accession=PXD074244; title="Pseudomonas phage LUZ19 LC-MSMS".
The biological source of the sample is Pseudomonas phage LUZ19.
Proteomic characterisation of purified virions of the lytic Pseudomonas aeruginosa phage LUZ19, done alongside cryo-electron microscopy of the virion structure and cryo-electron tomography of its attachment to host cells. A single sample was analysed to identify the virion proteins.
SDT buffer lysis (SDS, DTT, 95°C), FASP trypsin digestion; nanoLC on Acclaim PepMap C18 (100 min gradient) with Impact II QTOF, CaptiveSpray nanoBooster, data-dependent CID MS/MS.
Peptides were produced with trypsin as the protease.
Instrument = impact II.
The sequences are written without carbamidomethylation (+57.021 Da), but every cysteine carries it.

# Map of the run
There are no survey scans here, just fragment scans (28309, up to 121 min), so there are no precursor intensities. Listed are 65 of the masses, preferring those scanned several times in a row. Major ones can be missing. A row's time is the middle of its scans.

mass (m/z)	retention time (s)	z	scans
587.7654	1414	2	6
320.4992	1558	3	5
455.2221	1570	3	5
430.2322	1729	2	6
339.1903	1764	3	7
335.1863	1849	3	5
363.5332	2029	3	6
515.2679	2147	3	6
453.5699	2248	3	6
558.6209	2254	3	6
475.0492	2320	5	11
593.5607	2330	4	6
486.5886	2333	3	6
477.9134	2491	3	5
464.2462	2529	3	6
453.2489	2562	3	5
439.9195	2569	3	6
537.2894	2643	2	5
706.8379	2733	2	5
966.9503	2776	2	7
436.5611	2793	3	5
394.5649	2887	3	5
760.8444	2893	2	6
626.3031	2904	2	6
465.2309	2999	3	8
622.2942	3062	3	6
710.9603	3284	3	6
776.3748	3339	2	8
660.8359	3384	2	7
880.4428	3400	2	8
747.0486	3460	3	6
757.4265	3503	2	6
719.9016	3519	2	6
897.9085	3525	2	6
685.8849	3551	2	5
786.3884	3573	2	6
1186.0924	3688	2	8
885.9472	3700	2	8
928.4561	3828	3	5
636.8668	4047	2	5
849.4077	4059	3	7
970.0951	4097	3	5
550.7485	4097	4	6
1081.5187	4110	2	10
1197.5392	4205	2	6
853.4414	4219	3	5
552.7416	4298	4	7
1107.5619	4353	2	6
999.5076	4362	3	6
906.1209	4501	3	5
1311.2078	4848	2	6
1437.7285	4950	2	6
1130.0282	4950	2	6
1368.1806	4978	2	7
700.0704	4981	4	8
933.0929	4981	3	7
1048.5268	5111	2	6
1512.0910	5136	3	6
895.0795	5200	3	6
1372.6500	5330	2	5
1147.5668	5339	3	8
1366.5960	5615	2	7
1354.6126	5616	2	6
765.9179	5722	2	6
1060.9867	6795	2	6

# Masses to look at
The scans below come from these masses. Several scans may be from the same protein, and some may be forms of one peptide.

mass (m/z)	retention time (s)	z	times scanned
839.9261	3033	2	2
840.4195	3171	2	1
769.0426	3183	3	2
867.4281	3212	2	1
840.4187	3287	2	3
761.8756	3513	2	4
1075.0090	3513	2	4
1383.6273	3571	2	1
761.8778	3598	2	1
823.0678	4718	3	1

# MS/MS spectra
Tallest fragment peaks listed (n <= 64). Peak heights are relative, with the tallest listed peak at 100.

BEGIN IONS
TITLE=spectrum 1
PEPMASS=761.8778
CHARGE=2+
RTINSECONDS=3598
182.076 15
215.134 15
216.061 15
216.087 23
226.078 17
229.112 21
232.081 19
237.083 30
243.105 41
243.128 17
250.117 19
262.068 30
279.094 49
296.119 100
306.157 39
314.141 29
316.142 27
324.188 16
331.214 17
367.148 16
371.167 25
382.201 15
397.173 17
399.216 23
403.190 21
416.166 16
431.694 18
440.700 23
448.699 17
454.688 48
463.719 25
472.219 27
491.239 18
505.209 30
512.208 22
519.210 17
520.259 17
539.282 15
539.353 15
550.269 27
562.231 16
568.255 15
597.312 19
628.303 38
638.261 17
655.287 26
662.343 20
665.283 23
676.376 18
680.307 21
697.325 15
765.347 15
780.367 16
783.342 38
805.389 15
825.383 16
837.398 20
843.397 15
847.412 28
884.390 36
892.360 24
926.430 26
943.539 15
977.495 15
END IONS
Labelled peaks: 226.08 -> b2-NH3; 243.11 -> b2; 279.09 -> y2-NH3; 296.12 -> y2; 314.14 -> b3; 371.17 -> b4; 472.22 -> b5; 512.21 -> b6-NH3; 628.30 -> b7; 662.34 -> y6-H2O; 697.33 -> b8-H2O; 825.38 -> b9-H2O; 843.40 -> b9; 926.43 -> b10-H2O; 977.50 -> y9-NH3
Assignment: NQAGTGVSQTLGINY
Confidence: 99%

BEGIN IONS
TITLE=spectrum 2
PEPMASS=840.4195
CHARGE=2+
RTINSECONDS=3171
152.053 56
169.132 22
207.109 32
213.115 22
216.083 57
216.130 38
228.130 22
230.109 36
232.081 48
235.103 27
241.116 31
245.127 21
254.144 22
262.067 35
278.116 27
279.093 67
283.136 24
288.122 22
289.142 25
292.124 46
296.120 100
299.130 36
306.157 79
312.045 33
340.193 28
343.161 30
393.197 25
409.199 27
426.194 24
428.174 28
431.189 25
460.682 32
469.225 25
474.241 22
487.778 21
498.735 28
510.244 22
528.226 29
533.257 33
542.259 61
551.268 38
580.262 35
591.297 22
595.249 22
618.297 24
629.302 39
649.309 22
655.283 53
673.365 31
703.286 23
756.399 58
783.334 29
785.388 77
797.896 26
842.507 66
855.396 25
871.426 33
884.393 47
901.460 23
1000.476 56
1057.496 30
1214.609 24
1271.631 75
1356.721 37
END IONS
Against scan 1, this peptide measures about 157.08 Da heavier. Recurring here: scan 1's y2. Moved by the same mass: that scan's b5 to 629.30 (b6 here), b7 to 785.39 (b8 here), b9 to 1000.48 (b10 here).
Labelled peaks: 279.09 -> y2-NH3; 296.12 -> y2; 393.20 -> b8 2+; 510.24 -> b5-H2O; 542.26 -> b11-H2O 2+; 551.27 -> b11 2+; 629.30 -> b6; 785.39 -> b8; 855.40 -> b9-NH3; 1000.48 -> b10; 1214.61 -> b12; 1271.63 -> b13
Assignment: RN[+0.9840]QAGTGVSQTLGINY
Confidence: 70%
Alternatives: RNQ[+0.9840]AGTGVSQTLGINY, probability 10%
Localization is not certain.

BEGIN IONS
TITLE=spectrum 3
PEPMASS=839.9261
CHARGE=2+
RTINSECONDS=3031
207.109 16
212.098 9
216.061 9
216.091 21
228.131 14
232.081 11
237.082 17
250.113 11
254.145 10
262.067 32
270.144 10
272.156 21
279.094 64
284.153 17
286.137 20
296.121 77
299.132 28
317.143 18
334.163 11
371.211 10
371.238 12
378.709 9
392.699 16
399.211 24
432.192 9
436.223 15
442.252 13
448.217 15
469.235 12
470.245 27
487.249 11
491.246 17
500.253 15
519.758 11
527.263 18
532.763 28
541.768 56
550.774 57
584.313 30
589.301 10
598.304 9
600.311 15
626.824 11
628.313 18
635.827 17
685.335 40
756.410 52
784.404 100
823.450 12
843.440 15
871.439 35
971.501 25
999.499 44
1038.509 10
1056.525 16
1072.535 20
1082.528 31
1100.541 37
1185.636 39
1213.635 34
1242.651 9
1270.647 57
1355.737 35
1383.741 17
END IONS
Against scan 1, the neutral mass is about 156.10 Da heavier. Shared peaks include that scan's y2. Moved by the same mass: that scan's b2 to 399.21 (b3 here), b3 to 470.25 (b4 here), b4 to 527.26 (b5 here), b5 to 628.31 (b6 here), b7 to 784.40 (b8 here).
Labelled peaks: 279.09 -> y2-NH3; 296.12 -> y2; 299.13 -> internal SQT-H2O; 317.14 -> internal SQT; 371.21 -> a3; 392.70 -> b8 2+; 399.21 -> b3; 436.22 -> b9 2+; 442.25 -> a4; 448.22 -> y4-H2O; 470.25 -> b4; 491.25 -> b10-H2O 2+; 500.25 -> b10 2+; 527.26 -> b5; 541.77 -> b11-H2O 2+; 550.77 -> b11 2+; 598.30 -> b12-H2O 2+; 626.82 -> b13-H2O 2+; 628.31 -> b6; 635.83 -> b13 2+; 685.34 -> b7; 756.41 -> a8; 784.40 -> b8; 843.44 -> a9; 871.44 -> b9; 971.50 -> a10; 999.50 -> b10; 1082.53 -> b11-H2O; 1100.54 -> b11; 1185.64 -> a12; 1213.64 -> b12; 1242.65 -> a13; 1270.65 -> b13; 1355.74 -> a14; 1383.74 -> b14
Assignment: RNQAGTGVSQTLGINY
Confidence: 99%

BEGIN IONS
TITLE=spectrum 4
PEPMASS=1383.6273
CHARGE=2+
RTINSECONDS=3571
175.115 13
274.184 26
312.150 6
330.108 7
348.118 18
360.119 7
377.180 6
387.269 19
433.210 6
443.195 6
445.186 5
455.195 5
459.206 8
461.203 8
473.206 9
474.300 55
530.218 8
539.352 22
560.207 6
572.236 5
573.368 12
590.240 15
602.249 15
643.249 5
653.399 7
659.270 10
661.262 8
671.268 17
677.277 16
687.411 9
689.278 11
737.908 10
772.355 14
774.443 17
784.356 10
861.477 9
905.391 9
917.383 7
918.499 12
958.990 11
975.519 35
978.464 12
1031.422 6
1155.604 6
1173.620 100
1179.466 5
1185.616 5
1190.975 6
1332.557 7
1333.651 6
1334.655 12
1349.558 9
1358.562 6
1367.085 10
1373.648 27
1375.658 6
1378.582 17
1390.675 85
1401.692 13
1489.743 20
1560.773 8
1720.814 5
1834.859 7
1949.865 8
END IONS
Labelled peaks: no ion series assigned
Assignment: unidentified

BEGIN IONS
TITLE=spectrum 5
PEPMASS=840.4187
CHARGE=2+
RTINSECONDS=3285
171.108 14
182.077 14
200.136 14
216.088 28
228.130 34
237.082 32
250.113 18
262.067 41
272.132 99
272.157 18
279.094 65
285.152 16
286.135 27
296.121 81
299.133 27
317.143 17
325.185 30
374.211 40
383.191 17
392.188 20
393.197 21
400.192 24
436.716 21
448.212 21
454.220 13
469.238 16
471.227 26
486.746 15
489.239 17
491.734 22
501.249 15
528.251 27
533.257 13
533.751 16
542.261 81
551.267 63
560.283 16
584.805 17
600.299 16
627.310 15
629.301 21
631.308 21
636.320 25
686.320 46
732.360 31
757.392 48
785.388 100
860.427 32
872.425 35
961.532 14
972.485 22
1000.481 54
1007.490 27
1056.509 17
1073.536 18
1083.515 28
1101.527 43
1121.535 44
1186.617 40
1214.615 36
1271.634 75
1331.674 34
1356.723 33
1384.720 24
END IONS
Against scan 3, this peptide measures about 0.99 Da heavier. Shared peaks include that scan's y2. Shifted by that mass: scan 3's b3 to 400.19, b4 to 471.23, b5 to 528.25, b6 to 629.30, b7 to 686.32.
Labelled peaks: 272.13 -> b2; 279.09 -> y2-NH3; 296.12 -> y2; 299.13 -> internal SQT-H2O; 317.14 -> internal SQT; 393.20 -> b8 2+; 400.19 -> b3; 436.72 -> b9 2+; 471.23 -> b4; 491.73 -> b10-H2O 2+; 528.25 -> b5; 542.26 -> b11-H2O 2+; 551.27 -> b11 2+; 627.31 -> b13-H2O 2+; 629.30 -> b6; 636.32 -> b13 2+; 686.32 -> b7; 757.39 -> a8; 785.39 -> b8; 872.43 -> b9; 972.49 -> a10; 1000.48 -> b10; 1073.54 -> a11; 1083.52 -> b11-H2O; 1101.53 -> b11; 1186.62 -> a12; 1214.62 -> b12; 1271.63 -> b13; 1356.72 -> a14; 1384.72 -> b14
Assignment: RN[+0.9840]QAGTGVSQTLGINY
Confidence: 90%
Alternatives: RNQ[+0.9840]AGTGVSQTLGINY, probability 10%
Localization is not certain.

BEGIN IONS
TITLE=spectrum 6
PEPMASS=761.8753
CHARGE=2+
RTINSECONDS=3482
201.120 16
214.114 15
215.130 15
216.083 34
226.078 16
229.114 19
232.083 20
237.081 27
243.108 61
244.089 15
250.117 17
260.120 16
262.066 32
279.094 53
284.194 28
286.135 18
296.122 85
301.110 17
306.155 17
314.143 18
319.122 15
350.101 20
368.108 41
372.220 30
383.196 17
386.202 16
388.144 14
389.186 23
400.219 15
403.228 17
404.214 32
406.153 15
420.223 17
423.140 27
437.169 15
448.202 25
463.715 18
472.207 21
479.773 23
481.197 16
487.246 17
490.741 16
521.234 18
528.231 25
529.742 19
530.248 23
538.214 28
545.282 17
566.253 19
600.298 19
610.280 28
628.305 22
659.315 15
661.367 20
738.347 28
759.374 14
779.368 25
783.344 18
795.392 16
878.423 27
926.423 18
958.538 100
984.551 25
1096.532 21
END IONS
The same precursor as scan 1, but 2 min earlier. Shared peaks include scan 1's b2, b3, b5, b7 and y2.
Labelled peaks: 226.08 -> b2-NH3; 243.11 -> b2; 279.09 -> y2-NH3; 284.19 -> internal LGI; 296.12 -> y2; 314.14 -> b3; 400.22 -> internal QTLG; 472.21 -> b5; 610.28 -> b7-H2O; 628.31 -> b7; 878.42 -> y8-NH3; 926.42 -> b10-H2O; 1096.53 -> b12-H2O
Assignment: NQAGTGVSQTLGINY
Confidence: 90%

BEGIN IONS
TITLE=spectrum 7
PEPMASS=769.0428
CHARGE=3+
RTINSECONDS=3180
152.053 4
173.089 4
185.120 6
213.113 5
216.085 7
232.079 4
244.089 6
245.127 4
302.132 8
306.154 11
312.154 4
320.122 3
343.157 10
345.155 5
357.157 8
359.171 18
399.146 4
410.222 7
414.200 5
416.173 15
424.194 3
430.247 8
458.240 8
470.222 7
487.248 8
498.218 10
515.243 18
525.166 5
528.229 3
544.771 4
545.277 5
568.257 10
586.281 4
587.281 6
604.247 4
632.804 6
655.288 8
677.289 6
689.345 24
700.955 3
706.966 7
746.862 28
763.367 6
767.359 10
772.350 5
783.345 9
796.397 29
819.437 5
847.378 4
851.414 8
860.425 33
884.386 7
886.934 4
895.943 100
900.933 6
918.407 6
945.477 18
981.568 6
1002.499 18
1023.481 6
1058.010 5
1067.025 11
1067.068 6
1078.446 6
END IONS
Labelled peaks: 173.09 -> b2; 302.13 -> b3; 343.16 -> internal ENV; 399.15 -> b4-NH3; 410.22 -> y8 2+; 414.20 -> internal AENV; 416.17 -> b4; 487.25 -> a5; 498.22 -> b5-NH3; 515.24 -> b5; 586.28 -> b6; 632.80 -> y13 2+; 689.35 -> y14 2+; 746.86 -> y15 2+; 763.37 -> precursor-NH3 3+; 796.40 -> y16 2+; 819.44 -> y8; 851.41 -> y17-H2O 2+; 860.43 -> y17 2+; 886.93 -> y18-H2O 2+; 895.94 -> y18 2+; 945.48 -> y19 2+; 1002.50 -> y20 2+; 1058.01 -> y21-H2O 2+; 1067.03 -> y21 2+
Assignment: TAENVAQVDLGAMADATGTGTRR
Confidence: 90%

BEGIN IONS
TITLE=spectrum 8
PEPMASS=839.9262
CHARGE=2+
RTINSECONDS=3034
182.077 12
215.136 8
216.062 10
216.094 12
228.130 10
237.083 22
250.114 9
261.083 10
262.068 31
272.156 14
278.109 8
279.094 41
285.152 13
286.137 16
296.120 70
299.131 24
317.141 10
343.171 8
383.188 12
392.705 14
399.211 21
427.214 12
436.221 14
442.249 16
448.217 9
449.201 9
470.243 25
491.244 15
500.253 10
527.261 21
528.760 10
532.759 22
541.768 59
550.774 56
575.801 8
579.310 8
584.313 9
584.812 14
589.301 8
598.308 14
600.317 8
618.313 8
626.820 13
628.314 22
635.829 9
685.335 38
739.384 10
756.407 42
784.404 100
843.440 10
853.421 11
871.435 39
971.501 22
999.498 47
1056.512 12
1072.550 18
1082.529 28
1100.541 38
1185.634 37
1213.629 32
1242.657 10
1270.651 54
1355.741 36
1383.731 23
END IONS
The same precursor as scan 3 and at about the same time. Recurring here: scan 3's b10 2+, b11, b11 2+, b12, b13, b13 2+, b14 and y2.
Labelled peaks: 279.09 -> y2-NH3; 296.12 -> y2; 392.71 -> b8 2+; 399.21 -> b3; 427.21 -> b9-H2O 2+; 436.22 -> b9 2+; 442.25 -> a4; 448.22 -> y4-H2O; 449.20 -> y4-NH3; 470.24 -> b4; 491.24 -> b10-H2O 2+; 500.25 -> b10 2+; 527.26 -> b5; 541.77 -> b11-H2O 2+; 550.77 -> b11 2+; 579.31 -> y5; 598.31 -> b12-H2O 2+; 600.32 -> a6; 626.82 -> b13-H2O 2+; 628.31 -> b6; 635.83 -> b13 2+; 685.34 -> b7; 756.41 -> a8; 784.40 -> b8; 843.44 -> a9; 853.42 -> b9-H2O; 871.44 -> b9; 971.50 -> a10; 999.50 -> b10; 1072.55 -> a11; 1082.53 -> b11-H2O; 1100.54 -> b11; 1185.63 -> a12; 1213.63 -> b12; 1242.66 -> a13; 1270.65 -> b13; 1355.74 -> a14; 1383.73 -> b14
Assignment: RNQAGTGVSQTLGINY
Confidence: 99%

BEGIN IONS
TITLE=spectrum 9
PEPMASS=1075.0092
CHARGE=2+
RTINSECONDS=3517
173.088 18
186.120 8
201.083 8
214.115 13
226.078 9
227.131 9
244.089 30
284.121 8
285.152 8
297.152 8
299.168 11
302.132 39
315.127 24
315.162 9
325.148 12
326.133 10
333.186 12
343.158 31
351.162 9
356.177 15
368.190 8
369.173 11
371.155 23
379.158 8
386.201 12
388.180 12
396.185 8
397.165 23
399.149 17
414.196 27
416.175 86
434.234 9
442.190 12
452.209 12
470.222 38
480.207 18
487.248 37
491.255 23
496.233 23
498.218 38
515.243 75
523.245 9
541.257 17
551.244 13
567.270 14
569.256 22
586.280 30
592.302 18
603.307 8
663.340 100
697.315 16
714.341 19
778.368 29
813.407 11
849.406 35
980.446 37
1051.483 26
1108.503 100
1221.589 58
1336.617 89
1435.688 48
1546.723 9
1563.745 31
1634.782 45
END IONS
Compared with scan 7, this peptide measures about 156.10 Da lighter. The peaks in common include scan 7's b3, b4, b5 and b6. Shifted by that mass: that scan's y8 to 663.34 (y7 here).
Labelled peaks: 284.12 -> b3-H2O; 302.13 -> b3; 315.13 -> internal AEN; 325.15 -> internal ENV-H2O; 333.19 -> y3; 343.16 -> internal ENV; 388.18 -> a4; 399.15 -> b4-NH3; 414.20 -> internal AENV; 416.18 -> b4; 434.23 -> y4; 487.25 -> a5; 491.26 -> y5; 498.22 -> b5-NH3; 515.24 -> b5; 569.26 -> b6-NH3; 586.28 -> b6; 592.30 -> y6; 663.34 -> y7; 697.32 -> b7-NH3; 714.34 -> b7; 778.37 -> y8; 813.41 -> b8; 849.41 -> y9; 980.45 -> y10; 1051.48 -> y11; 1108.50 -> y12; 1221.59 -> y13; 1336.62 -> y14; 1435.69 -> y15; 1546.72 -> y16-NH3; 1563.75 -> y16; 1634.78 -> y17
Assignment: TAENVAQVDLGAMADATGTGTR
Confidence: 99%

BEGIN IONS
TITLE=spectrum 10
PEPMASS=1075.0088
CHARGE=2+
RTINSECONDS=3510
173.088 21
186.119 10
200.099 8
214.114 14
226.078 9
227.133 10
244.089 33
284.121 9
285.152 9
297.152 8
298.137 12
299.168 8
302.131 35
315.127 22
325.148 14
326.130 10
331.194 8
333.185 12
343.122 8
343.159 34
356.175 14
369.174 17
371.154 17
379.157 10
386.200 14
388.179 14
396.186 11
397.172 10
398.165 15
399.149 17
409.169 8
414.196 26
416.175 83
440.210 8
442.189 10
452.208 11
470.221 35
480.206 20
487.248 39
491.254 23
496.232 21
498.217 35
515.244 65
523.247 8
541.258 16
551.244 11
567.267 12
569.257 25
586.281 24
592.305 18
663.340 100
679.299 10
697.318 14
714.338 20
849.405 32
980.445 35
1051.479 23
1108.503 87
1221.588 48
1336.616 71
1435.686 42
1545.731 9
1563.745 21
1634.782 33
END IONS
Same precursor as scan 9 and at about the same time. Recurring here: that scan's y10, y11, y12, y13, y14, y15, y16 and y17.
Labelled peaks: 284.12 -> b3-H2O; 299.17 -> internal VAQ; 302.13 -> b3; 315.13 -> internal AEN; 325.15 -> internal ENV-H2O; 333.19 -> y3; 343.16 -> internal ENV; 388.18 -> a4; 398.17 -> b4-H2O; 399.15 -> b4-NH3; 414.20 -> internal AENV; 416.18 -> b4; 487.25 -> a5; 491.25 -> y5; 498.22 -> b5-NH3; 515.24 -> b5; 569.26 -> b6-NH3; 586.28 -> b6; 592.31 -> y6; 663.34 -> y7; 697.32 -> b7-NH3; 714.34 -> b7; 849.41 -> y9; 980.45 -> y10; 1051.48 -> y11; 1108.50 -> y12; 1221.59 -> y13; 1336.62 -> y14; 1435.69 -> y15; 1545.73 -> y16-H2O; 1563.75 -> y16; 1634.78 -> y17
Assignment: TAENVAQVDLGAMADATGTGTR
Confidence: 99%

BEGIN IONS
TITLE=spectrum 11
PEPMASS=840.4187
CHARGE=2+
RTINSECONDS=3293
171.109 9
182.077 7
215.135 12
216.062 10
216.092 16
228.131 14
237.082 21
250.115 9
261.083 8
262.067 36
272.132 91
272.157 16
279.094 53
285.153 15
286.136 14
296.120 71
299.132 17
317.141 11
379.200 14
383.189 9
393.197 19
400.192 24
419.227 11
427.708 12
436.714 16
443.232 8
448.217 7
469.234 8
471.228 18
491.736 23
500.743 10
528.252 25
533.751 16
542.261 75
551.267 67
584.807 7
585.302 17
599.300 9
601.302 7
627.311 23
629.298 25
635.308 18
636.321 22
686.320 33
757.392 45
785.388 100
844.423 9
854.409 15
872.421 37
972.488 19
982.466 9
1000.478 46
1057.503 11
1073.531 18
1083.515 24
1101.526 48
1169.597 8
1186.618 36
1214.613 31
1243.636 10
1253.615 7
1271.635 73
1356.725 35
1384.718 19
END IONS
Same precursor as scan 5 and at about the same time. The peaks in common include that scan's b10, b11, b11 2+, b12, b13, b13 2+, b14 and y2.
Labelled peaks: 272.13 -> b2; 279.09 -> y2-NH3; 285.15 -> internal GIN; 296.12 -> y2; 393.20 -> b8 2+; 400.19 -> b3; 427.71 -> b9-H2O 2+; 436.71 -> b9 2+; 443.23 -> a4; 448.22 -> y4-H2O; 471.23 -> b4; 491.74 -> b10-H2O 2+; 500.74 -> b10 2+; 528.25 -> b5; 542.26 -> b11-H2O 2+; 551.27 -> b11 2+; 599.30 -> b12-NH3 2+; 601.30 -> a6; 627.31 -> b13-H2O 2+; 629.30 -> b6; 636.32 -> b13 2+; 686.32 -> b7; 757.39 -> a8; 785.39 -> b8; 844.42 -> a9; 854.41 -> b9-H2O; 872.42 -> b9; 972.49 -> a10; 982.47 -> b10-H2O; 1000.48 -> b10; 1073.53 -> a11; 1083.52 -> b11-H2O; 1101.53 -> b11; 1186.62 -> a12; 1214.61 -> b12; 1243.64 -> a13; 1253.62 -> b13-H2O; 1271.64 -> b13; 1356.73 -> a14; 1384.72 -> b14
Assignment: RN[+0.9840]QAGTGVSQTLGINY
Confidence: 90%
Alternatives: RNQ[+0.9840]AGTGVSQTLGINY, probability 10%
Localization is not certain.

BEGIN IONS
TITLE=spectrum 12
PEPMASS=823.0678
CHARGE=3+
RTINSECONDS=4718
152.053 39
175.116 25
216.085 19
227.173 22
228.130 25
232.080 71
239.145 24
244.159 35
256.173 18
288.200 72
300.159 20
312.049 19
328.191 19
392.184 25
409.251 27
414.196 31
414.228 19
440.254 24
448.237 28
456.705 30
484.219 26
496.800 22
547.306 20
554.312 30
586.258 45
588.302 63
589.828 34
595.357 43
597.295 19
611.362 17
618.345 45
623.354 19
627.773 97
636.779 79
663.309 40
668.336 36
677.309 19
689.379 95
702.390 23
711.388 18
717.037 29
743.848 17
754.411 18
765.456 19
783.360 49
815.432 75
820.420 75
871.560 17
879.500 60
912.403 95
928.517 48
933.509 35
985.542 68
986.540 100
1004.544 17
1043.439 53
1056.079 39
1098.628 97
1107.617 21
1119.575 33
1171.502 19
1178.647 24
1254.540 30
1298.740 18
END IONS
Labelled peaks: no ion series assigned
Assignment: unidentified

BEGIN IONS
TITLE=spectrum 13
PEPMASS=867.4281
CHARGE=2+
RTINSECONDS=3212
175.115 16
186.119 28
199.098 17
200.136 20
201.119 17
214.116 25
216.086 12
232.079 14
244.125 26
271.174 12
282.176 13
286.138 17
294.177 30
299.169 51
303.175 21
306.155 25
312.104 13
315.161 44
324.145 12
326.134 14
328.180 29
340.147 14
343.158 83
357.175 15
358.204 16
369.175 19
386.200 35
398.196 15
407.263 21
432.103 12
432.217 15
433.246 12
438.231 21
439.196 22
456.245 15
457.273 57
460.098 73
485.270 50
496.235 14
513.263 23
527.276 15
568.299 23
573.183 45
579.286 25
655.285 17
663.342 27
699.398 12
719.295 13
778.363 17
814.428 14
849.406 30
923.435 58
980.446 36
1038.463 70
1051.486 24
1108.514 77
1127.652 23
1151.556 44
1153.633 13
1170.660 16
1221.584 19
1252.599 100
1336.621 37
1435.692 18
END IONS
Compared with scan 10, the neutral mass is about 415.16 Da lighter. The peaks in common include that scan's y7, y9, y10, y11, y12, y13, y14 and y15. Shifted by that mass: that scan's b7 to 299.17 (b3 here).
Labelled peaks: 271.17 -> a3; 286.14 -> internal DLG; 299.17 -> b3; 357.18 -> internal DLGA; 456.25 -> internal QVDL; 485.27 -> a5; 496.24 -> b5-NH3; 513.26 -> b5; 663.34 -> y7; 778.36 -> y8; 849.41 -> y9; 980.45 -> y10; 1051.49 -> y11; 1108.51 -> y12; 1221.58 -> y13; 1336.62 -> y14; 1435.69 -> y15
Assignment: VAQVDLGAMADATGTGTR
Confidence: 99%

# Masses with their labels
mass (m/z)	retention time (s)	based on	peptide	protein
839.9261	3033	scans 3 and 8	RNQAGTGVSQTLGINY	gp29
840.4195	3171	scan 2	RN[+0.9840]QAGTGVSQTLGINY (site uncertain)	gp29
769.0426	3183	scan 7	TAENVAQVDLGAMADATGTGTRR	gp29
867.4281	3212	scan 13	VAQVDLGAMADATGTGTR	gp29
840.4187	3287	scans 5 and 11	RN[+0.9840]QAGTGVSQTLGINY (site uncertain)	gp29
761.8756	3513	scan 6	NQAGTGVSQTLGINY	gp29
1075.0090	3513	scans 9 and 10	TAENVAQVDLGAMADATGTGTR	gp29
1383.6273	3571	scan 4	not assigned	-
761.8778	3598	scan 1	NQAGTGVSQTLGINY	gp29
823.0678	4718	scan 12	not assigned	-

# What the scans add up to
- Scans 1, 2, 3, 5, 6, 7, 8, 9, 10, 11 and 13: 5 peptides of Uncharacterized protein gp29 (gp29, A9J7B2). These scans cover residues 52-74 and 76-91 of its 91 residues.